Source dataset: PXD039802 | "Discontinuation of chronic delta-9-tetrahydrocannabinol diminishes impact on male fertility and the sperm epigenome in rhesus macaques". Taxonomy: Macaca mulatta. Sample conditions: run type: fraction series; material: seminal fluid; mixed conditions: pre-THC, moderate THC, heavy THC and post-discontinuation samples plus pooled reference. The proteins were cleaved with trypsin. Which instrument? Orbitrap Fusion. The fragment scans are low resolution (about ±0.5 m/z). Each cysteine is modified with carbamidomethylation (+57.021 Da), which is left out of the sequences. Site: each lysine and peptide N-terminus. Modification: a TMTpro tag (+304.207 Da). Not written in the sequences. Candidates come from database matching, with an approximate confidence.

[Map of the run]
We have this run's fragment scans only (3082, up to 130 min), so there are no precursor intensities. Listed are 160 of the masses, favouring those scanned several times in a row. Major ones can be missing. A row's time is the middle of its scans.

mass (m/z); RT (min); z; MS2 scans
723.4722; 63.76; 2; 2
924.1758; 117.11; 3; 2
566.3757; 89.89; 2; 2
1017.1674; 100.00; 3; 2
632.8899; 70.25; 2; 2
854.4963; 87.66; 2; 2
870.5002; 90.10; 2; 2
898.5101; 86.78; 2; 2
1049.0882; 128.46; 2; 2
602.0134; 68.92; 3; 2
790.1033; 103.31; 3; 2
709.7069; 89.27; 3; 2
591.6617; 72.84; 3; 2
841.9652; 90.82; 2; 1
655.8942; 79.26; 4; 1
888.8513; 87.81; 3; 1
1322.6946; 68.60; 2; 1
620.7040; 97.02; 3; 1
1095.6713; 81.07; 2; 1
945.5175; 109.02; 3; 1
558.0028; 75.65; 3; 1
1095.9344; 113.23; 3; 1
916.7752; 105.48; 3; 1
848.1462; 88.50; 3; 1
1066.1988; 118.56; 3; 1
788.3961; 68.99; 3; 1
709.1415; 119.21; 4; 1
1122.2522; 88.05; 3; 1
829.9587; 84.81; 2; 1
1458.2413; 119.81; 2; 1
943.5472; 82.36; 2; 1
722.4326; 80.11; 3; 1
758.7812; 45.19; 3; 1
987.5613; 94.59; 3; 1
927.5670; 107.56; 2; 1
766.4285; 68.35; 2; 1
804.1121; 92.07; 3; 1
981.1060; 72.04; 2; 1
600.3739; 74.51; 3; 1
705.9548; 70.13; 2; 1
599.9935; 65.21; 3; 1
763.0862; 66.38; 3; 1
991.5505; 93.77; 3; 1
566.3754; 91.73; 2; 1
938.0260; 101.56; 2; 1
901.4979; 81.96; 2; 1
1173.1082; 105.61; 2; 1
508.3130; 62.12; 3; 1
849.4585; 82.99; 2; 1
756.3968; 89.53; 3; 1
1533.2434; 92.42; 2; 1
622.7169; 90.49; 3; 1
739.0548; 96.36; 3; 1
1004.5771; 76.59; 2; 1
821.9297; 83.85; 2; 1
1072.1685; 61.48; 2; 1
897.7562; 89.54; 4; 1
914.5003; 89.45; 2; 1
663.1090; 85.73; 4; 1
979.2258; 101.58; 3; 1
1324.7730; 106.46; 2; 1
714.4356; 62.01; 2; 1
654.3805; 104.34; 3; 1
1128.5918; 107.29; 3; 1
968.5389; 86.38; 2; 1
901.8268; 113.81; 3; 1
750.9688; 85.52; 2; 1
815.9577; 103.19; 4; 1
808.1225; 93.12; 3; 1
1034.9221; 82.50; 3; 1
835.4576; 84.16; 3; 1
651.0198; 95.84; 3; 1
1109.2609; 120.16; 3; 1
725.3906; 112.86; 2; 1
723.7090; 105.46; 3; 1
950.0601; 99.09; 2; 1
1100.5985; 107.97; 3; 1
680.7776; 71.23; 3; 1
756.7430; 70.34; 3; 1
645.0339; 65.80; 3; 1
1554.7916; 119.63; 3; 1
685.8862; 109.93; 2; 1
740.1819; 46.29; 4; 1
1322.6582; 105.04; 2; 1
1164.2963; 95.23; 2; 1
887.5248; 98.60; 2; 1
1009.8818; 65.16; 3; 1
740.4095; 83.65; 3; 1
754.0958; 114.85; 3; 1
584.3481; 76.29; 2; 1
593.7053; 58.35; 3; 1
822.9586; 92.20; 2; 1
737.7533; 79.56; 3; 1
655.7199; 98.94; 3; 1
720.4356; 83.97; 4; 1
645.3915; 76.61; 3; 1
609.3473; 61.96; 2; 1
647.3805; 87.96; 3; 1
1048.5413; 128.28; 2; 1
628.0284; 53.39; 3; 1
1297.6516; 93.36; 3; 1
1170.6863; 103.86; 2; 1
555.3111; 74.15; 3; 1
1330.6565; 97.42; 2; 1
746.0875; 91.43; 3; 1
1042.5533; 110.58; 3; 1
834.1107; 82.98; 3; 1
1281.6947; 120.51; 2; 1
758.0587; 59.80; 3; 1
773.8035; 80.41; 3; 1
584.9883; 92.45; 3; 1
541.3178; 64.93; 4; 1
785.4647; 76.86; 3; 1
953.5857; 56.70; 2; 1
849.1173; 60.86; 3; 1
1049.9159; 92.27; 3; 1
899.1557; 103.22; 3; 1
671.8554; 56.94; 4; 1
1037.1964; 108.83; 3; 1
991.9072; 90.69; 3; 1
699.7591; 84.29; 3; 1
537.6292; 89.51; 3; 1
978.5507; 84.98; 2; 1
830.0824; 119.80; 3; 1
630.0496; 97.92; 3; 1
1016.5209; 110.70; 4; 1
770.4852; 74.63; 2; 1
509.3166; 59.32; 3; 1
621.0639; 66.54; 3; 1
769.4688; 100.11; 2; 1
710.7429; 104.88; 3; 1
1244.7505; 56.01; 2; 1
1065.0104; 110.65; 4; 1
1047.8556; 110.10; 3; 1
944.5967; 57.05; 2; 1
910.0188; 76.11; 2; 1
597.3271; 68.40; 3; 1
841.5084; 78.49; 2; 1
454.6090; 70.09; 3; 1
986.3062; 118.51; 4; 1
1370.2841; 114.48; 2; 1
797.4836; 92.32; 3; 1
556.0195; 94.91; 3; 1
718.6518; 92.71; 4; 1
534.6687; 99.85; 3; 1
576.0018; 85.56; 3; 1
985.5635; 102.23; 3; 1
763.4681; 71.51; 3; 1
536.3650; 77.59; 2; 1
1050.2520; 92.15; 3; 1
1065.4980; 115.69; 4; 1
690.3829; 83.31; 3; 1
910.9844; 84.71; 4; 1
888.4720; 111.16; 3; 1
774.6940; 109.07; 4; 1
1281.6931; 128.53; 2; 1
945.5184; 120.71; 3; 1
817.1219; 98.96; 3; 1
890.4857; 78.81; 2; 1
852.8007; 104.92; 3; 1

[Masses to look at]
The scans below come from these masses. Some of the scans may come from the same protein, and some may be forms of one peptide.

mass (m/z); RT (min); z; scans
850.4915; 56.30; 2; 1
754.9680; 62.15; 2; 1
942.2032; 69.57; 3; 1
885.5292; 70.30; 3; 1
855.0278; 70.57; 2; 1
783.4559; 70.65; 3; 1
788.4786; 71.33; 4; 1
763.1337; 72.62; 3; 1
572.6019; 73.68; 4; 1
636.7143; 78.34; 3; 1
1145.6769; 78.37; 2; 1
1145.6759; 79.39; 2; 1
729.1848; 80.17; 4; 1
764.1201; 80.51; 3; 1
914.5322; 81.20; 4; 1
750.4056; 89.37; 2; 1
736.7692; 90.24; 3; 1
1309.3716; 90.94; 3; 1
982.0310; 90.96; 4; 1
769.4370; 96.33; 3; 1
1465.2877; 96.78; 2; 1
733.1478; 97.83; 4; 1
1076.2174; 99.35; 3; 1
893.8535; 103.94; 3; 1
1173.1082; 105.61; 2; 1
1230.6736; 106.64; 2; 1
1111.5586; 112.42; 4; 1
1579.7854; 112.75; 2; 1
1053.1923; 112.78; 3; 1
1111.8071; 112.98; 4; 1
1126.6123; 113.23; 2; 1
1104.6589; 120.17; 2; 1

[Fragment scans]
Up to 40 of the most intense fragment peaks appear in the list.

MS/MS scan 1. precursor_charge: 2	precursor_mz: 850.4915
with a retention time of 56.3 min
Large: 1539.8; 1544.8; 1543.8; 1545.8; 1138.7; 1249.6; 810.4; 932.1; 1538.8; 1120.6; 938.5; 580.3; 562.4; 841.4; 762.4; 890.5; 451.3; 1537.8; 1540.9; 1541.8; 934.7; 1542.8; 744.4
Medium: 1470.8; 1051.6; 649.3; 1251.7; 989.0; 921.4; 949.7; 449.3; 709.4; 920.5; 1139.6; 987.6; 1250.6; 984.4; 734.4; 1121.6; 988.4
Matched peaks:
m/z 449.3: b2
m/z 451.3: y1
m/z 562.4: b3
m/z 580.3: y2
m/z 649.3: b4
m/z 709.4: y3
m/z 734.4: a5
m/z 744.4: b5-18
m/z 762.4: b5
m/z 810.4: y4
m/z 841.4: p-18^2+
m/z 890.5: b6
m/z 920.5: y5-18
m/z 921.4: y5-17
m/z 938.5: y5
m/z 1051.6: y6
m/z 1120.6: b8
m/z 1138.7: y7
m/z 1139.6: y7 isotope
m/z 1249.6: b9
m/z 1250.6: b9 isotope
m/z 1251.7: y8
Best hit: GSISIQTEEK
How sure: near certain
Also possible: n/a
From: Semenogelin-2 (SEMG2, Q95196)

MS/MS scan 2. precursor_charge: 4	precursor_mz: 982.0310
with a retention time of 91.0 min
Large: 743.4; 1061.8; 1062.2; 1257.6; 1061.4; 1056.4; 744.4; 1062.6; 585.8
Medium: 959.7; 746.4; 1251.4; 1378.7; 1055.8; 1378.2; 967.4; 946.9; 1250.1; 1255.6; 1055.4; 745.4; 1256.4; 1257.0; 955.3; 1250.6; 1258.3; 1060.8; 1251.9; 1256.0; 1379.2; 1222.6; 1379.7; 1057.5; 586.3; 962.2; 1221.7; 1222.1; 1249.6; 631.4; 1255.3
Matched peaks:
m/z 585.8: y9^2+
m/z 631.4: b3
m/z 743.4: y6
m/z 744.4: y6 isotope
m/z 746.4: b4
m/z 1060.8: y24^3+
m/z 1061.8: b22^3+
m/z 1221.7: b16^2+
m/z 1249.6: b8-17
m/z 1251.4: b27^3+
m/z 1378.7: b19^2+
Best hit: NVLDCCISLLTESSLKPTDRRDPVLVCR
How sure: very likely
Also possible: n/a
From: Protein-glutamine gamma-glutamyltransferase 4 (TGM4, A0A5F8AHV0)

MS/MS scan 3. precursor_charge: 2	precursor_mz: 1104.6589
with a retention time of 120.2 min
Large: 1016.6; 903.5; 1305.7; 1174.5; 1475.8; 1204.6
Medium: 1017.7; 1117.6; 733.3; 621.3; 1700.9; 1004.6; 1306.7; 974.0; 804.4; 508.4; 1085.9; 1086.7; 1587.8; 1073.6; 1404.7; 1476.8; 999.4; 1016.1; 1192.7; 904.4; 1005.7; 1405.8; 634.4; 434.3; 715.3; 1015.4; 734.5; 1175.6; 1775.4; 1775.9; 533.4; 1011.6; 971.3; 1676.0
Matched peaks:
m/z 434.3: b1 or y1-17
m/z 508.4: y2
m/z 533.4: b2
m/z 621.3: y3
m/z 634.4: b3
m/z 715.3: b4-18
m/z 733.3: b4
m/z 804.4: b5
m/z 903.5: b6
m/z 904.4: b6 isotope
m/z 1004.6: b7
m/z 1005.7: b7 isotope
m/z 1016.6: y7
m/z 1017.7: y7 isotope
m/z 1073.6: b8-18
m/z 1117.6: y8
m/z 1174.5: b9-18
m/z 1175.6: b9-18 isotope
m/z 1192.7: b9
m/z 1204.6: y9
m/z 1305.7: y10
m/z 1306.7: y10 isotope
m/z 1404.7: y11
m/z 1405.8: y11 isotope
m/z 1475.8: y12
m/z 1476.8: y12 isotope
m/z 1587.8: b13
m/z 1676.0: y14
m/z 1700.9: b14
Best hit: EVTVAVTSTPNAILGK
How sure: near certain
Also possible: n/a
From: Protein-glutamine gamma-glutamyltransferase 4 (TGM4, A0A5F8AHV0)

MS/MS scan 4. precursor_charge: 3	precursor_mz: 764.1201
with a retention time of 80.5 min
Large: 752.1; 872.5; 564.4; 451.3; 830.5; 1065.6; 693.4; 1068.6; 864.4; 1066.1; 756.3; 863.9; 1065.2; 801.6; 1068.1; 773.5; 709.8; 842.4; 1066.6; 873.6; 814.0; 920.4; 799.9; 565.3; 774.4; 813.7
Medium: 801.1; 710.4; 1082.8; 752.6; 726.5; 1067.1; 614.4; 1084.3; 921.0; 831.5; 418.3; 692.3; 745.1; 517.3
Matched peaks:
m/z 418.3: b1
m/z 451.3: y1
m/z 517.3: b2
m/z 564.4: y2
m/z 565.3: y2 isotope
m/z 693.4: y3
m/z 709.8: y9^2+
m/z 726.5: b4-18
m/z 799.9: b11^2+
m/z 830.5: y4
m/z 831.5: y4 isotope
m/z 864.4: b12^2+
m/z 872.5: b5
m/z 873.6: b5 isotope
m/z 920.4: b13^2+
m/z 1082.8: b7
Best hit: LVLNQPLQSYHELK
How sure: near certain
Also possible: n/a
From: Protein-glutamine gamma-glutamyltransferase 4 (TGM4, A0A5F8AHV0)

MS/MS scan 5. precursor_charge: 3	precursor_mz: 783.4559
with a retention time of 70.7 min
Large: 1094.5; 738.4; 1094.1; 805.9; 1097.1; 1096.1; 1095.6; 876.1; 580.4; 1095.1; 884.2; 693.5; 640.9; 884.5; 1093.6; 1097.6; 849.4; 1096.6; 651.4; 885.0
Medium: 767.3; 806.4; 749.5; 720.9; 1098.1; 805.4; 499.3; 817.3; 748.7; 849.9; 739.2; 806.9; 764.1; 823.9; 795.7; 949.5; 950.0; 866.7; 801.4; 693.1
Matched peaks:
m/z 499.3: b3^2+
m/z 580.4: y2
m/z 640.9: b6^2+
m/z 651.4: y3
m/z 720.9: b7^2+
m/z 738.4: y4
m/z 749.5: b8^2+
m/z 805.9: b9^2+
m/z 849.4: b10^2+
m/z 949.5: b12^2+
Best hit: KLFGPECGLSAEK
How sure: near certain
Also possible: n/a
From: a variant or close relative of FUN14 domain-containing protein 2 (FUNDC2, Q7YRC0)

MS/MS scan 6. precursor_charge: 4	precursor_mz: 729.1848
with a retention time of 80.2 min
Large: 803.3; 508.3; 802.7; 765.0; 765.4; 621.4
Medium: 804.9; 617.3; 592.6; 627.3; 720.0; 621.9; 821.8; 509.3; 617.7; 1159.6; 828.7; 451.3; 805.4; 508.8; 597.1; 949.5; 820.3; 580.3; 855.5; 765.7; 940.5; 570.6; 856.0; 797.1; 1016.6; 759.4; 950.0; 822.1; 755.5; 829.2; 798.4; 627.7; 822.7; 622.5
Against scan 3, the neutral mass is about 705.41 Da heavier. The peaks in common include scan 3's y2, y3 and y7.
Matched peaks:
m/z 451.3: y1
m/z 508.3: y2
m/z 508.8: y7^2+
m/z 621.4: y3
m/z 720.0: b8^2+
m/z 755.5: b9^2+
m/z 804.9: b10^2+
m/z 855.5: b11^2+
m/z 940.5: b13-18^2+
m/z 949.5: b13^2+
m/z 1016.6: y7
Best hit: ESGKEVTVAVTSTPNAILGK
How sure: near certain
Also possible: n/a
From: Protein-glutamine gamma-glutamyltransferase 4 (TGM4, A0A5F8AHV0)

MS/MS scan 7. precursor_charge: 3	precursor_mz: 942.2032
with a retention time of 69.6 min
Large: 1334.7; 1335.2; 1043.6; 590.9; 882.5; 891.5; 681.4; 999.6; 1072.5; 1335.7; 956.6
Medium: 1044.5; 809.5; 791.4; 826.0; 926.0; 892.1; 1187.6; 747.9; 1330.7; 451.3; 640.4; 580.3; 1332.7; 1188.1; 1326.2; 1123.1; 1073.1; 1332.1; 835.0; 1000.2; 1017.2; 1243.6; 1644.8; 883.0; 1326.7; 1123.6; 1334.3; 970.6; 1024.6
Matched peaks:
m/z 451.3: y1
m/z 580.3: y2
m/z 590.9: b5^2+
m/z 640.4: b6^2+
m/z 681.4: y3
m/z 747.9: b8^2+
m/z 791.4: b9^2+ or y4-18
m/z 809.5: y4
m/z 826.0: b10-18^2+
m/z 835.0: b10^2+
m/z 882.5: b11-18^2+
m/z 891.5: b11^2+
m/z 926.0: b12-18^2+
m/z 956.6: y5
m/z 999.6: b13-18^2+
m/z 1043.6: y6
m/z 1044.5: y6 isotope
m/z 1072.5: b14^2+
m/z 1123.1: b15^2+
m/z 1187.6: b16^2+
m/z 1243.6: y8
m/z 1330.7: y9
m/z 1644.8: y12
Best hit: SIQKDVSQSSLSFQTEK
How sure: near certain
Also possible: n/a
From: Semenogelin-2 (SEMG2, Q95196)

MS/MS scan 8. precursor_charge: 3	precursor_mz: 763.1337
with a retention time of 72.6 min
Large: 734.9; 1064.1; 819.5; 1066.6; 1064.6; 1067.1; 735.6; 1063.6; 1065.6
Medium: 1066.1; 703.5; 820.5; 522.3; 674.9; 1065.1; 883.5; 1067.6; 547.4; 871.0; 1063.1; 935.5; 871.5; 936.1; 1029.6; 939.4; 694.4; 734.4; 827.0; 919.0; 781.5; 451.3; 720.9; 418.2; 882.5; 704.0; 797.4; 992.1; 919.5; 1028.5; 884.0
Matched peaks:
m/z 418.2: b1
m/z 451.3: y1
m/z 522.3: y2
m/z 547.4: b2
m/z 674.9: y7^2+
m/z 694.4: b3
m/z 703.5: y8^2+
m/z 734.9: b8^2+
m/z 781.5: b4
m/z 797.4: y10^2+
m/z 819.5: y5
m/z 820.5: y5 isotope
m/z 827.0: b10^2+
m/z 871.0: y11^2+
m/z 882.5: b5
m/z 883.5: b11^2+
m/z 919.0: b12^2+
m/z 935.5: y12^2+
m/z 939.4: b6
Best hit: LEFSTGPKPSIAK
How sure: near certain
Also possible: n/a
From: Protein-glutamine gamma-glutamyltransferase 4 (TGM4, A0A5F8AHV0)

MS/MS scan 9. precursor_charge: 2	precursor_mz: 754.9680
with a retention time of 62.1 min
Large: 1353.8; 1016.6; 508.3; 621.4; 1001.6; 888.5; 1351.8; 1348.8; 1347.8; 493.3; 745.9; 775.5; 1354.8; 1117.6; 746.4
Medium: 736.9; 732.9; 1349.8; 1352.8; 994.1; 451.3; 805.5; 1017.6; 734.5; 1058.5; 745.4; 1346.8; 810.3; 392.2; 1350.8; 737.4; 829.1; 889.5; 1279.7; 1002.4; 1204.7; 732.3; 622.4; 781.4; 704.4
Relative to scan 3, this peptide measures about 699.38 Da lighter. The peaks in common include scan 3's y2, y3, y7 and y8. Shifted by that mass: that scan's b9 to 493.3 (b2 here), b13 to 888.5 (b6 here), b14 to 1001.6 (b7 here).
Matched peaks:
m/z 392.2: b1
m/z 451.3: y1
m/z 493.3: b2
m/z 508.3: y2
m/z 621.4: y3
m/z 622.4: y3 isotope
m/z 704.4: b4
m/z 734.5: y4
m/z 745.9: p-18^2+
m/z 775.5: b5
m/z 805.5: y5
m/z 888.5: b6
m/z 889.5: b6 isotope
m/z 1001.6: b7
m/z 1002.4: b7 isotope
m/z 1016.6: y7
m/z 1017.6: y7 isotope
m/z 1058.5: b8
m/z 1117.6: y8
Best hit: STPNAILGK
How sure: near certain
Also possible: n/a
From: Protein-glutamine gamma-glutamyltransferase 4 (TGM4, A0A5F8AHV0)

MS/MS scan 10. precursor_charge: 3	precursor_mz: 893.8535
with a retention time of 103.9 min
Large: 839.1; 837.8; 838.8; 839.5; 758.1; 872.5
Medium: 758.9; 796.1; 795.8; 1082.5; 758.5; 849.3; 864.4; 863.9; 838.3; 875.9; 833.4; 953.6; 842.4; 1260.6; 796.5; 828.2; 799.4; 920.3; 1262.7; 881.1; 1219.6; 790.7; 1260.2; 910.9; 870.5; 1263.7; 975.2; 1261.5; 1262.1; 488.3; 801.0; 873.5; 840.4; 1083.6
Relative to scan 4, this peptide measures about 389.20 Da heavier. Shared peaks include scan 4's b5 and b12^2+. Shifted by that mass: scan 4's y2 to 953.6 (y5 here), y4 to 1219.6 (y7 here).
Matched peaks:
m/z 758.1: b14^3+
m/z 796.1: b15^3+
m/z 799.4: y10^2+ or b11^2+
m/z 839.1: b16^3+
m/z 864.4: b12^2+
m/z 872.5: b5
m/z 873.5: b5 isotope
m/z 953.6: y5
m/z 1082.5: y6 or b7
m/z 1219.6: y7
Best hit: LVLNQPLQSYHELKLEF
How sure: toss-up
Also possible: n/a
From: Protein-glutamine gamma-glutamyltransferase 4 (TGM4, A0A5F8AHV0), if the peptide is right

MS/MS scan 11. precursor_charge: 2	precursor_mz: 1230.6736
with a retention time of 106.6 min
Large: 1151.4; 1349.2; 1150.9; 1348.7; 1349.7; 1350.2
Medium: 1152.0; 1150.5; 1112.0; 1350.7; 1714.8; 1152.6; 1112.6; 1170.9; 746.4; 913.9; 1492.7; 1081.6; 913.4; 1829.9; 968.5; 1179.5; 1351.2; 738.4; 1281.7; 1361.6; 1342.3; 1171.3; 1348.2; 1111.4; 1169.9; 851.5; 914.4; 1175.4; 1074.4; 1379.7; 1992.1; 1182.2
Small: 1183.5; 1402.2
Matched peaks:
m/z 738.4: y4
m/z 746.4: b4
m/z 968.5: y6
m/z 1081.6: y7
m/z 1179.5: b7
m/z 1281.7: y9
m/z 1361.6: b9-18
m/z 1379.7: b9
m/z 1492.7: b10
m/z 1714.8: y12
m/z 1829.9: y13
m/z 1992.1: b15-18
Best hit: NVLDCCISLLTESSLK
How sure: very likely
Also possible: n/a
From: Protein-glutamine gamma-glutamyltransferase 4 (TGM4, A0A5F8AHV0)

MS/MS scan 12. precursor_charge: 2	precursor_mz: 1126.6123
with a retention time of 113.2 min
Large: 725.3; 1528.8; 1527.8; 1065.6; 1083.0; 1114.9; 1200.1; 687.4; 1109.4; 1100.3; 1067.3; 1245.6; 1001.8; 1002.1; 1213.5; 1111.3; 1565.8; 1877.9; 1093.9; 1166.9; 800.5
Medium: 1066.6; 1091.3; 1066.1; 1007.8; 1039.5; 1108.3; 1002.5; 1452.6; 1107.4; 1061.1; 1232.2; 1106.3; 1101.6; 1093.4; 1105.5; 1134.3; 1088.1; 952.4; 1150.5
Matched peaks:
m/z 687.4: y7
m/z 725.3: b4
m/z 800.5: y8
m/z 952.4: b6
m/z 1039.5: b7
m/z 1213.5: y12
m/z 1452.6: b11
m/z 1527.8: y15
m/z 1528.8: y15 isotope
m/z 1565.8: b12
Best hit: AFSDLNSINSVLGGGILDR
How sure: very likely
Also possible: n/a
From: Prominin-like protein 1 (EGK_15594, G7MSM0)

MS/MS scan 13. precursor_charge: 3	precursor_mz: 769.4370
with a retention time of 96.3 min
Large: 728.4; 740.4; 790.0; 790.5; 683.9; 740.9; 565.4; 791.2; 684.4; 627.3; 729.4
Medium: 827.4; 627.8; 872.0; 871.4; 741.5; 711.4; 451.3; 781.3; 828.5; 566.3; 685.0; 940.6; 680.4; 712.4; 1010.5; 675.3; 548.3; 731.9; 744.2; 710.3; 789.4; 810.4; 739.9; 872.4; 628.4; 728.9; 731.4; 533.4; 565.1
Matched peaks:
m/z 451.3: y1
m/z 533.4: b2
m/z 548.3: y2-17
m/z 565.4: y2
m/z 566.3: y2 isotope
m/z 627.3: b8^2+
m/z 680.4: b3
m/z 683.9: b9^2+
m/z 710.3: y3-18
m/z 711.4: y3-17
m/z 712.4: y3-17 isotope
m/z 728.4: y3
m/z 731.4: b10-18^2+
m/z 740.4: b10^2+
m/z 781.3: b4 or b11-18^2+
m/z 790.0: b11^2+
m/z 810.4: y4-17
m/z 827.4: y4
m/z 828.5: y4 isotope
m/z 872.0: b12^2+
m/z 940.6: y5
m/z 1010.5: b6
Best hit: DIFTTQNELLVYNK
How sure: near certain
Also possible: n/a
From: Semenogelin-2 (SEMG2, Q95196)

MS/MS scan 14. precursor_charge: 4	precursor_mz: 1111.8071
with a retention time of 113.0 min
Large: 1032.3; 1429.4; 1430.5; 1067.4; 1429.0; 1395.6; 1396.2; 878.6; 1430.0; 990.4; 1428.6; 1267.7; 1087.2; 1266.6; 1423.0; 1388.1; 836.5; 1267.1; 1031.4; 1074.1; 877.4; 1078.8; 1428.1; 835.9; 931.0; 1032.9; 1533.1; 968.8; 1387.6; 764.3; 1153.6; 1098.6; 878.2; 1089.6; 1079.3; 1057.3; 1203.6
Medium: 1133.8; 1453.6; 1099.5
Matched peaks:
m/z 764.3: b4
m/z 877.4: b5
m/z 931.0: y17^3+
m/z 990.4: b6
m/z 1153.6: b7
m/z 1266.6: b8
m/z 1388.1: b17^2+
m/z 1395.6: y17^2+
m/z 1453.6: y9-17 or y18^2+
m/z 1533.1: y19^2+
Best hit: SEENILYLLCN(deam)PWCKEDTVFMPDEDERK
How sure: likely
Also possible: n/a
From: Protein-glutamine gamma-glutamyltransferase 4 (TGM4, A0A5F8AHV0), if the peptide is right

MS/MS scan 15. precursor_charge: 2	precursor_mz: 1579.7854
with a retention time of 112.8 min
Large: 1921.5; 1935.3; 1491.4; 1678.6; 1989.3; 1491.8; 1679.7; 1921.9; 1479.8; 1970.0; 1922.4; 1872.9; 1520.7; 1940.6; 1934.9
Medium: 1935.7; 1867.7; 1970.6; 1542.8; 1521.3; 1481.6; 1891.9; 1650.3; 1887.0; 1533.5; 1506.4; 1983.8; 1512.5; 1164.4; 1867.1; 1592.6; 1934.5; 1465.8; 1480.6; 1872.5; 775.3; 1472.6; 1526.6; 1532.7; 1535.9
Matched peaks:
m/z 775.3: y6
m/z 1479.8: b11
m/z 1480.6: b11 isotope
m/z 1678.6: y15
m/z 1679.7: y15 isotope
m/z 1867.1: b16
Best hit: LFGPTSSLCLVSGSGVQWSDTLPECR at M+1
How sure: toss-up
Also possible: LFGPTSSLCLVSGSGVQ(deam)WSDTLPECR - long shot
From: Complement decay-accelerating factor (CD55, A0A1D5QPW5), if the peptide is right

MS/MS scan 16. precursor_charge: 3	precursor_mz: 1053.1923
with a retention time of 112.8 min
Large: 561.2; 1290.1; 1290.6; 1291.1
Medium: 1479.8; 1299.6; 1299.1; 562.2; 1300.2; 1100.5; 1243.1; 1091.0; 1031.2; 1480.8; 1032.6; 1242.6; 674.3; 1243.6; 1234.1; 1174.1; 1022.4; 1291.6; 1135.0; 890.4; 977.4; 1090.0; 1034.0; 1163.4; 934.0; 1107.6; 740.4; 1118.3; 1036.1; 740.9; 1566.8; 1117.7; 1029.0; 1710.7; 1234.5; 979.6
Matched peaks:
m/z 561.2: y4
m/z 562.2: y4 isotope
m/z 674.3: y5
m/z 740.4: b11^2+
m/z 890.4: y7
m/z 934.0: b16^2+
m/z 977.4: y8
m/z 1091.0: b18^2+
m/z 1107.6: b8
m/z 1135.0: b19^2+
m/z 1163.4: y9
m/z 1243.1: b21^2+
m/z 1290.1: b22-18^2+
m/z 1299.6: b22^2+
m/z 1479.8: b11
m/z 1480.8: b11 isotope
m/z 1566.8: b12
Best hit: LFGPTSSLCLVSGSGVQWSDTLPECR
How sure: very likely
Also possible: n/a
From: Complement decay-accelerating factor (CD55, A0A1D5QPW5)

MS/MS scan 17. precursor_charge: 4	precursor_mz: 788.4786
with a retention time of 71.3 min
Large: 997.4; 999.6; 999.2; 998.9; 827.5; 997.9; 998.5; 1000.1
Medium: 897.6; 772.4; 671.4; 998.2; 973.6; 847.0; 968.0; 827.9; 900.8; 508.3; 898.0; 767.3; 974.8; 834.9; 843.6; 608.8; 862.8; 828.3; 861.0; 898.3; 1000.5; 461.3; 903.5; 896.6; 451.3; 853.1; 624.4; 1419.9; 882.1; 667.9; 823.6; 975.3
Matched peaks:
m/z 451.3: y1
m/z 461.3: b2
m/z 508.3: y2
m/z 608.8: y5^2+
m/z 624.4: b7^2+
m/z 667.9: b8^2+
m/z 671.4: y3
m/z 827.5: b15^3+
m/z 843.6: y9-18^2+
m/z 882.1: b16^3+
m/z 897.6: y16^3+
m/z 903.5: b12^2+
m/z 968.0: b13^2+
m/z 973.6: b4-17
Best hit: GVPKGSISIQTEEKIYGK
How sure: very likely
Also possible: n/a
From: Semenogelin-2 (SEMG2, Q95196)

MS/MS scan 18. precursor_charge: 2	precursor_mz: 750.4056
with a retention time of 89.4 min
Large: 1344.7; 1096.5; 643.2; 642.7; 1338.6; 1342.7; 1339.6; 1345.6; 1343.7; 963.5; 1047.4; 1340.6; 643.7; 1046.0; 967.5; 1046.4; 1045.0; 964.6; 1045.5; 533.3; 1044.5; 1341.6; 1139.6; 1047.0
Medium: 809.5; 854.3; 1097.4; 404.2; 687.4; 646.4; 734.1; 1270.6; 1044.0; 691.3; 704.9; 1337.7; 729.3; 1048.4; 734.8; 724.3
Matched peaks:
m/z 404.2: b1
m/z 533.3: b2
m/z 646.4: b3
m/z 691.3: y5
m/z 809.5: b4
m/z 854.3: y6
m/z 967.5: y7
m/z 1096.5: y8
m/z 1097.4: y8 isotope
m/z 1139.6: b7
Best hit: VELYGCLWR
How sure: very likely
Also possible: n/a
From: Epithelial discoidin domain-containing receptor 1 (DDR1, F7BW77)

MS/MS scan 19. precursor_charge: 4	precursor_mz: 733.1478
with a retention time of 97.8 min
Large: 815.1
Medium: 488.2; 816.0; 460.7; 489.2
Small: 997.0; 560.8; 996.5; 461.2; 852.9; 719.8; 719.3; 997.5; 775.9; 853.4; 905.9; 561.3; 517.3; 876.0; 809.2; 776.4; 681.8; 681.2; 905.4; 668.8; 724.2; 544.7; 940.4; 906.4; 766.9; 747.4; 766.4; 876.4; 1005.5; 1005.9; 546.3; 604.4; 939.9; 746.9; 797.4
Matched peaks:
m/z 488.2: y4
m/z 489.2: y4 isotope
m/z 517.3: y6^2+
m/z 719.3: y10^2+
m/z 775.9: y11^2+
m/z 815.1: b16^3+
m/z 852.9: b12-18^2+
m/z 876.0: y13^2+
Best hit: NVLDCCISLLTESSLKPTDR
How sure: near certain
Also possible: n/a
From: Protein-glutamine gamma-glutamyltransferase 4 (TGM4, A0A5F8AHV0)

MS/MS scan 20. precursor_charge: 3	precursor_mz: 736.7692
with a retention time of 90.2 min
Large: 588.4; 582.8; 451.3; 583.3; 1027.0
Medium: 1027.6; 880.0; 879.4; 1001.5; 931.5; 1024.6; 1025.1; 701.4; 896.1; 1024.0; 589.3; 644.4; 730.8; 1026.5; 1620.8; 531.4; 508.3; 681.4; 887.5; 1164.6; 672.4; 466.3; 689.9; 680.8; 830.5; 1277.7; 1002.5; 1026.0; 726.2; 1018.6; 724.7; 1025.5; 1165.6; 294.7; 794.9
Matched peaks:
m/z 294.7: y2^2+
m/z 451.3: y1
m/z 466.3: y5^2+
m/z 531.4: b2
m/z 582.8: b7^2+
m/z 588.4: y2
m/z 589.3: y2 isotope
m/z 644.4: b3
m/z 680.8: b9-18^2+
m/z 689.9: b9^2+
m/z 701.4: y3
m/z 726.2: y9^2+
m/z 730.8: p-18^3+
m/z 830.5: y4
m/z 880.0: b12^2+
m/z 887.5: b5
m/z 896.1: y12^2+
m/z 931.5: y5
m/z 1001.5: b6
m/z 1002.5: b6 isotope
m/z 1026.5: y6-18
m/z 1027.6: y6-17
m/z 1164.6: b7
m/z 1165.6: b7 isotope
m/z 1277.7: b8
m/z 1620.8: b11
Best hit: LILNENYLTELHK
How sure: near certain
Also possible: n/a
From: Leucine-rich repeat-containing protein 37A3 (LRRC37A2, H9FCU2)

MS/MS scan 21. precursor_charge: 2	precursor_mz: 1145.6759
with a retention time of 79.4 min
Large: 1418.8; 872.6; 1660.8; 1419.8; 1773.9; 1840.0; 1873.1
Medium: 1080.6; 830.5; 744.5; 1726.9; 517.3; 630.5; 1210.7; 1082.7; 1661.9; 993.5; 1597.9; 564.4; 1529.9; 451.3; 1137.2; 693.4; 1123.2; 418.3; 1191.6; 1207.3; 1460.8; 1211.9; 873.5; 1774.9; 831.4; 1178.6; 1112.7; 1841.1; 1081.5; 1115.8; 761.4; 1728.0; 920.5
Same neutral mass as scan 4, at another charge. Shared peaks include that scan's b2, b5, b7, b13^2+, y1, y2, y3 and y4.
Matched peaks:
m/z 418.3: b1
m/z 451.3: y1
m/z 517.3: b2
m/z 564.4: y2
m/z 630.5: b3
m/z 693.4: y3
m/z 744.5: b4
m/z 830.5: y4
m/z 831.4: y4 isotope
m/z 872.6: b5
m/z 873.5: b5 isotope
m/z 920.5: b13^2+
m/z 993.5: y5
m/z 1080.6: y6
m/z 1081.5: y6 isotope
m/z 1082.7: b7
m/z 1191.6: y7-17
m/z 1210.7: b8
m/z 1211.9: b8 isotope
m/z 1418.8: y9
m/z 1419.8: y9 isotope
m/z 1460.8: b10
m/z 1597.9: b11
m/z 1660.8: y11
m/z 1661.9: y11 isotope
m/z 1726.9: b12
m/z 1728.0: b12 isotope
m/z 1773.9: y12
m/z 1774.9: y12 isotope
m/z 1840.0: b13
m/z 1841.1: b13 isotope
m/z 1873.1: y13
Best hit: LVLNQPLQSYHELK
How sure: near certain
Also possible: n/a
From: Protein-glutamine gamma-glutamyltransferase 4 (TGM4, A0A5F8AHV0)

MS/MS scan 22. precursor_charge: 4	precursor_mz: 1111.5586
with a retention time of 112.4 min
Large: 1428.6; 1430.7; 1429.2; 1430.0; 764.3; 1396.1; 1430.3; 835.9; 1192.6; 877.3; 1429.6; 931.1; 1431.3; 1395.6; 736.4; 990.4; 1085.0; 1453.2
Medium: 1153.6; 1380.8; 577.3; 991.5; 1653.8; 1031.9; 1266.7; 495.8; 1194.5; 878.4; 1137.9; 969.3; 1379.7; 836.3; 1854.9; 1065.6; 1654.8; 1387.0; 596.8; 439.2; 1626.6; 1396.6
Matched peaks:
m/z 439.2: b5^2+
m/z 495.8: b6^2+
m/z 577.3: b7^2+
m/z 596.8: y7^2+
m/z 736.4: y3
m/z 764.3: b4
m/z 835.9: y11^2+
m/z 877.3: b5
m/z 878.4: b5 isotope
m/z 931.1: y17^3+
m/z 990.4: b6
m/z 991.5: b6 isotope
m/z 1153.6: b7
m/z 1192.6: y7
m/z 1266.7: b8
m/z 1379.7: b9
m/z 1396.1: y17^2+
m/z 1428.6: b18-18^2+
m/z 1626.6: b21^2+
m/z 1653.8: b11
m/z 1654.8: b11 isotope
Best hit: SEENILYLLCNPWCKEDTVFMPDEDERK
How sure: very likely
Also possible: n/a
From: Protein-glutamine gamma-glutamyltransferase 4 (TGM4, A0A5F8AHV0)

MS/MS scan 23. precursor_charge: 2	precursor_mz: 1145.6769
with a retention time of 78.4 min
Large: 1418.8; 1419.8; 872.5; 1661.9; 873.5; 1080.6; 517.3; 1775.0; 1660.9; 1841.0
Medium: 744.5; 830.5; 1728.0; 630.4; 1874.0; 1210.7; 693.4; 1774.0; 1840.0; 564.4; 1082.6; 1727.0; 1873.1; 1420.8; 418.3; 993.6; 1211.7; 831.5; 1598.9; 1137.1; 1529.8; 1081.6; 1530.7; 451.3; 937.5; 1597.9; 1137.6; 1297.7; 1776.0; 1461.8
Same neutral mass as scan 4, at another charge, but 2 min earlier. Recurring here: that scan's b1, b2, b5, b7, y1, y2, y3 and y4.
Matched peaks:
m/z 418.3: b1
m/z 451.3: y1
m/z 517.3: b2
m/z 564.4: y2
m/z 630.4: b3
m/z 693.4: y3
m/z 744.5: b4
m/z 830.5: y4
m/z 831.5: y4 isotope
m/z 872.5: b5
m/z 873.5: b5 isotope
m/z 937.5: y13^2+
m/z 993.6: y5
m/z 1080.6: y6
m/z 1081.6: y6 isotope
m/z 1082.6: b7
m/z 1137.6: p-17^2+
m/z 1210.7: b8
m/z 1211.7: b8 isotope
m/z 1297.7: b9
m/z 1418.8: y9
m/z 1419.8: y9 isotope
m/z 1529.8: y10-17
m/z 1530.7: y10-17 isotope
m/z 1597.9: b11
m/z 1660.9: y11
m/z 1661.9: y11 isotope
m/z 1727.0: b12
m/z 1774.0: y12
m/z 1840.0: b13
m/z 1873.1: y13
m/z 1874.0: y13 isotope
Best hit: LVLNQPLQSYHELK
How sure: near certain
Also possible: n/a
From: Protein-glutamine gamma-glutamyltransferase 4 (TGM4, A0A5F8AHV0)

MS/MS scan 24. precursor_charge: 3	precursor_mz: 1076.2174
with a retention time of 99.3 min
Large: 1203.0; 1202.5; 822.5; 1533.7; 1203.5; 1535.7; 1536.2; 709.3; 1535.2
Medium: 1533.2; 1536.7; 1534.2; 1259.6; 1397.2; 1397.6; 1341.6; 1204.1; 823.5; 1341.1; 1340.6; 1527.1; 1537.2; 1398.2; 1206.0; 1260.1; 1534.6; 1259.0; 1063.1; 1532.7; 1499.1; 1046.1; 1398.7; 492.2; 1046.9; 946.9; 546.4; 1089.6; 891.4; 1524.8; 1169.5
Matched peaks:
m/z 492.2: y4
m/z 546.4: b2
m/z 709.3: b3
m/z 822.5: b4
m/z 823.5: b4 isotope
m/z 891.4: y15^2+ or b13-18^2+
m/z 1203.0: y20^2+
m/z 1259.0: y21^2+
m/z 1341.1: y22^2+
m/z 1397.2: y23^2+
m/z 1524.8: b10-17
Best hit: QLYIPQSYFPVGTVVEYECRPGYR at M+1
How sure: very likely
Also possible: n/a
From: Complement decay-accelerating factor (CD55, A0A1D5QPW5)

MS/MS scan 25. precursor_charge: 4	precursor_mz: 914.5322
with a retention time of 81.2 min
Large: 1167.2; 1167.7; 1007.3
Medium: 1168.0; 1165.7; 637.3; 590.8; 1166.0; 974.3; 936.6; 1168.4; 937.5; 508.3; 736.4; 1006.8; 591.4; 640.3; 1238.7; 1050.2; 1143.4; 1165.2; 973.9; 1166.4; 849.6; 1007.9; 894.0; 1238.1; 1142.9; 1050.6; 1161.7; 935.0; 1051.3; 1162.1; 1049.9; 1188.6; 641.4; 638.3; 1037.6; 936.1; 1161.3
Matched peaks:
m/z 508.3: y2
m/z 590.8: b5^2+
m/z 637.3: y3
m/z 638.3: y3 isotope
m/z 640.3: b6^2+
m/z 736.4: y4
m/z 849.6: y5
m/z 894.0: y10^2+
m/z 935.0: b12^2+
m/z 1007.3: b19^3+
m/z 1050.2: b20^3+
m/z 1188.6: y16^2+
m/z 1238.7: y17^2+
Best hit: SIQKDVSQSSLSFQTEKLVEGK
How sure: near certain
Also possible: n/a
From: Semenogelin-2 (SEMG2, Q95196)

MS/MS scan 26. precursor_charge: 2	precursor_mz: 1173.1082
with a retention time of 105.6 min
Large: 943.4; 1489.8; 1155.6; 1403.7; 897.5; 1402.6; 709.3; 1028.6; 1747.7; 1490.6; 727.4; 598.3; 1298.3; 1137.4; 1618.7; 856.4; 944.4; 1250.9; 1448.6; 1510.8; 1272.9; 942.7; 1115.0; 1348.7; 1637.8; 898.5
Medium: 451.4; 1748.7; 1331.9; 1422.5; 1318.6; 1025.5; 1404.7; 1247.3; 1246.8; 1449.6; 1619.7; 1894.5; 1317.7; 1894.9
Matched peaks:
m/z 451.4: y1
m/z 598.3: y2
m/z 709.3: b3
m/z 727.4: y3
m/z 856.4: b4
m/z 897.5: y5
m/z 898.5: y5 isotope
m/z 943.4: b5
m/z 944.4: b5 isotope
m/z 1028.6: y6
m/z 1317.7: b8
m/z 1402.6: y9
m/z 1403.7: y9 isotope
m/z 1448.6: b9
m/z 1449.6: b9 isotope
m/z 1489.8: y10
m/z 1490.6: y10 isotope
m/z 1618.7: b11
m/z 1747.7: b12
m/z 1748.7: b12 isotope
m/z 1894.9: b13
Best hit: FQEFSPNYMGLEFK
How sure: near certain
Also possible: n/a
From: Ephrin-B1 (EFNB1, G7NRT3)

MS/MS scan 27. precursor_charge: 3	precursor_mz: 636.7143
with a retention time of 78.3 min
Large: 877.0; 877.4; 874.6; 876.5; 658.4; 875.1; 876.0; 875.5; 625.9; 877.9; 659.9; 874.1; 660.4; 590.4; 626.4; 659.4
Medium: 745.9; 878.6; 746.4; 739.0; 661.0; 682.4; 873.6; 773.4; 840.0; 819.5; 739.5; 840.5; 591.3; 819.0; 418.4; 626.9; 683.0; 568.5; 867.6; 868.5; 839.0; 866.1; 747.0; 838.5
Matched peaks:
m/z 418.4: b1
m/z 568.5: b5^2+
m/z 590.4: b3
m/z 591.3: b3 isotope
m/z 625.9: b6^2+
m/z 658.4: y5
m/z 659.4: y5 isotope
m/z 659.9: y8^2+
m/z 682.4: b7^2+
m/z 739.0: b8^2+
m/z 745.9: y10^2+
m/z 773.4: y6
m/z 819.0: b9^2+
m/z 867.6: b10^2+
Best hit: IGDKLDIICPR
How sure: near certain
Also possible: n/a
From: Ephrin-B1 (EFNB1, G7NRT3)

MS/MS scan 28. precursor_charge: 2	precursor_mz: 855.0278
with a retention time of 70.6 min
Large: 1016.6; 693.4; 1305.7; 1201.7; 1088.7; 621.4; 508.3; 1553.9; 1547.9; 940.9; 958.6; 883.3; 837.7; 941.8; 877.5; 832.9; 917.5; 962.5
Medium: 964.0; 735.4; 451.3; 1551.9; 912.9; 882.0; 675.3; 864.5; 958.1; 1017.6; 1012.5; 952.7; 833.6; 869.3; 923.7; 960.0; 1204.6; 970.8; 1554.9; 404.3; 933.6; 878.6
Compared with scan 9, this peptide measures about 200.12 Da heavier. Recurring here: scan 9's y1, y2, y3 and y7. Shifted by that mass: that scan's b2 to 693.4 (b4 here), b6 to 1088.7 (b8 here), b7 to 1201.7 (b9 here).
Matched peaks:
m/z 404.3: b1
m/z 451.3: y1
m/z 508.3: y2
m/z 621.4: y3
m/z 675.3: b4-18
m/z 693.4: b4
m/z 1016.6: y7
m/z 1017.6: y7 isotope
m/z 1088.7: b8
m/z 1201.7: b9
m/z 1204.6: y9
m/z 1305.7: y10
Best hit: VTSTPNAILGK
How sure: near certain
Also possible: n/a
From: Protein-glutamine gamma-glutamyltransferase 4 (TGM4, A0A5F8AHV0)

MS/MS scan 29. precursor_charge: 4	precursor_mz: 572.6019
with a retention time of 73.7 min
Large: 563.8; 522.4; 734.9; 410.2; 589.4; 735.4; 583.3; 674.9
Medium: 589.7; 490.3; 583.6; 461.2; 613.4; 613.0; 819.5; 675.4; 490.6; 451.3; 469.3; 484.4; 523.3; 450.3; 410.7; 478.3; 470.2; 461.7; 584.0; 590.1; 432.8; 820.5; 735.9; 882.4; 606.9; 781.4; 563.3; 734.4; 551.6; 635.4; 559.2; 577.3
The same neutral mass as scan 8, in a different charge state. The peaks in common include that scan's b4, b5, b8^2+, y1, y2, y5 and y7^2+.
Matched peaks:
m/z 410.2: y5^2+
m/z 451.3: y1
m/z 461.2: b6-18^2+
m/z 522.4: y2
m/z 523.3: y2 isotope
m/z 635.4: y3
m/z 674.9: y7^2+
m/z 734.9: b8^2+
m/z 781.4: b4
m/z 819.5: y5
m/z 820.5: y5 isotope
m/z 882.4: b5
Best hit: LEFSTGPKPSIAK
How sure: near certain
Also possible: n/a
From: Protein-glutamine gamma-glutamyltransferase 4 (TGM4, A0A5F8AHV0)

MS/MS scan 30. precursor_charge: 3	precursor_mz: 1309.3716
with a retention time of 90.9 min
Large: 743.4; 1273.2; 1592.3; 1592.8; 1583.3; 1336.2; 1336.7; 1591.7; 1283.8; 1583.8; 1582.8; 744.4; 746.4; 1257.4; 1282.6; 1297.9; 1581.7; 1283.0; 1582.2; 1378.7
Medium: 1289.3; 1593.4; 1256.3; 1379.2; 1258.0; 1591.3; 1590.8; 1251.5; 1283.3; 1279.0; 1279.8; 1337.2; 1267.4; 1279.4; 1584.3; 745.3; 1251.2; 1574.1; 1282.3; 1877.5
Matched peaks:
m/z 743.4: y6
m/z 744.4: y6 isotope
m/z 746.4: b4
m/z 1251.2: b27^3+
m/z 1267.4: y10-18
m/z 1273.2: y19^2+
m/z 1378.7: b19^2+
m/z 1582.8: b22-18^2+
m/z 1590.8: y24^2+
m/z 1592.3: b22^2+
Best hit: NVLDCCISLLTESSLKPTDRRDPVLVCR at M+1
How sure: toss-up
Also possible: n/a
From: Protein-glutamine gamma-glutamyltransferase 4 (TGM4, A0A5F8AHV0), if the peptide is right

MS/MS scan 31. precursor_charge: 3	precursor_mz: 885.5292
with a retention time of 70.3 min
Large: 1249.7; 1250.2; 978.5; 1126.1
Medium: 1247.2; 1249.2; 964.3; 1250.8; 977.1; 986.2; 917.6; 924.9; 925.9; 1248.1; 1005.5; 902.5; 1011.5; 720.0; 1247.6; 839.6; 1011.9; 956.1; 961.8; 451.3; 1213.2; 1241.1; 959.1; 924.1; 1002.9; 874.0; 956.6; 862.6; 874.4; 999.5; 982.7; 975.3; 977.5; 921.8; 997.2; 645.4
Matched peaks:
m/z 451.3: y1
m/z 645.4: b3
m/z 720.0: y7^2+
m/z 917.6: b11^2+
m/z 1005.5: y12^2+
m/z 1126.1: y14^2+
Best hit: VLQTEELVANKQQNK
How sure: toss-up
Also possible: n/a
From: Semenogelin-2 (SEMG2, Q95196), if the peptide is right

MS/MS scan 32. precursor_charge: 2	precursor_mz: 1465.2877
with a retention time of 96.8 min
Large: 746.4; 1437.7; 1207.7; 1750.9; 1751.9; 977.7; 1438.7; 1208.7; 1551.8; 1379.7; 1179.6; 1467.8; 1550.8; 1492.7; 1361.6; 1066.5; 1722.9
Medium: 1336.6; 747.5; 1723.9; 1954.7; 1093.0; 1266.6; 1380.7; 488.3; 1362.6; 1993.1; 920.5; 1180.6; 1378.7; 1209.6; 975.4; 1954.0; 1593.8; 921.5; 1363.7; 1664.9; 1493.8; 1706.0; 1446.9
Compared with scan 11, the neutral mass is about 469.23 Da heavier. The peaks in common include scan 11's b4, b7, b9 and b10. Moved by the same mass: that scan's y4 to 1207.7 (y8 here), y6 to 1437.7 (y10 here), y7 to 1550.8 (y11 here), y9 to 1750.9 (y13 here).
Matched peaks:
m/z 488.3: y4
m/z 746.4: b4
m/z 747.5: b4 isotope
m/z 920.5: y5
m/z 1066.5: b6
m/z 1093.0: y16^2+
m/z 1179.6: b7
m/z 1180.6: b7 isotope
m/z 1207.7: y8
m/z 1208.7: y8 isotope
m/z 1266.6: b8
m/z 1336.6: y9
m/z 1361.6: b9-18
m/z 1378.7: b19^2+
m/z 1379.7: b9
m/z 1380.7: b9 isotope
m/z 1437.7: y10
m/z 1438.7: y10 isotope
m/z 1492.7: b10
m/z 1493.8: b10 isotope
m/z 1550.8: y11
m/z 1551.8: y11 isotope
m/z 1593.8: b11
m/z 1722.9: b12
m/z 1723.9: b12 isotope
m/z 1750.9: y13
m/z 1751.9: y13 isotope
m/z 1993.1: b15-17
Best hit: NVLDCCISLLTESSLKPTDR
How sure: near certain
Also possible: n/a
From: Protein-glutamine gamma-glutamyltransferase 4 (TGM4, A0A5F8AHV0)

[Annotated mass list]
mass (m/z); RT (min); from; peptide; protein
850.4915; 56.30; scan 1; GSISIQTEEK; SEMG2
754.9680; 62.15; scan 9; STPNAILGK; TGM4
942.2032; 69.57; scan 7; SIQKDVSQSSLSFQTEK; SEMG2
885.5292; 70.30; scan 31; VLQTEELVANKQQNK (only a guess); SEMG2, if the peptide is right
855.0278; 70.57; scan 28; VTSTPNAILGK; TGM4
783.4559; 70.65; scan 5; KLFGPECGLSAEK; a variant or close relative of FUNDC2
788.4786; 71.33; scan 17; GVPKGSISIQTEEKIYGK; SEMG2
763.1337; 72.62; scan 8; LEFSTGPKPSIAK; TGM4
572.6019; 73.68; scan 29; LEFSTGPKPSIAK; TGM4
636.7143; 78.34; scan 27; IGDKLDIICPR; EFNB1
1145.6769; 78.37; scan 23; LVLNQPLQSYHELK; TGM4
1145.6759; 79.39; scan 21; LVLNQPLQSYHELK; TGM4
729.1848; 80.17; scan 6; ESGKEVTVAVTSTPNAILGK; TGM4
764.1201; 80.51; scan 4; LVLNQPLQSYHELK; TGM4
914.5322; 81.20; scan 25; SIQKDVSQSSLSFQTEKLVEGK; SEMG2
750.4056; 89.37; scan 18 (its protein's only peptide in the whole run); VELYGCLWR; DDR1 (rests on one peptide)
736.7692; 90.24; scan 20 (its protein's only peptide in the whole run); LILNENYLTELHK; LRRC37A2 (rests on one peptide)
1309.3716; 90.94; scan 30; NVLDCCISLLTESSLKPTDRRDPVLVCR at M+1 (uncertain); TGM4, if the peptide is right
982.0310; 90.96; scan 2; NVLDCCISLLTESSLKPTDRRDPVLVCR; TGM4
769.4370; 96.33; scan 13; DIFTTQNELLVYNK; SEMG2
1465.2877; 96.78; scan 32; NVLDCCISLLTESSLKPTDR; TGM4
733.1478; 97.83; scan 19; NVLDCCISLLTESSLKPTDR; TGM4
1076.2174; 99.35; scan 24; QLYIPQSYFPVGTVVEYECRPGYR at M+1; CD55
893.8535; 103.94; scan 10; LVLNQPLQSYHELKLEF (uncertain); TGM4, if the peptide is right
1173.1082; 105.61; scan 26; FQEFSPNYMGLEFK; EFNB1
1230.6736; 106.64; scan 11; NVLDCCISLLTESSLK; TGM4
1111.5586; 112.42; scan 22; SEENILYLLCNPWCKEDTVFMPDEDERK; TGM4
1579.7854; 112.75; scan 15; LFGPTSSLCLVSGSGVQWSDTLPECR at M+1 (only a guess); CD55, if the peptide is right
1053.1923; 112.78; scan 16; LFGPTSSLCLVSGSGVQWSDTLPECR; CD55
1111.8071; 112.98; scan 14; SEENILYLLCN(deam)PWCKEDTVFMPDEDERK (uncertain); TGM4, if the peptide is right
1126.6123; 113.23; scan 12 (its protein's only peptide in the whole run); AFSDLNSINSVLGGGILDR; Prominin-like protein 1 (G7MSM0) (rests on one peptide)
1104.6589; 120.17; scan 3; EVTVAVTSTPNAILGK; TGM4

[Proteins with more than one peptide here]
- Scans 1, 7, 13, 17 and 25: 5 peptides of Semenogelin-2 (SEMG2, Q95196). These scans cover residues 256-269, 312-329 and 608-629 of its 706 residues. Scan 31 may belong here too.
- Scans 2, 3, 4, 6, 8, 9, 11, 19, 21, 22, 23, 28, 29 and 32: 10 peptides of Protein-glutamine gamma-glutamyltransferase 4 (TGM4, A0A5F8AHV0). These scans cover residues 46-72, 96-115, 129-156 and 187-214 of its 684 residues. Scans 10, 14 and 30 may belong here too.
- Scans 16 and 24: 2 peptides of Complement decay-accelerating factor (CD55, A0A1D5QPW5). These scans cover residues 106-129 and 191-216 of its 566 residues. Scan 15 may belong here too.
- Scans 26 and 27: 2 peptides of Ephrin-B1 (EFNB1, G7NRT3). These scans cover residues 56-66 and 114-127 of its 346 residues.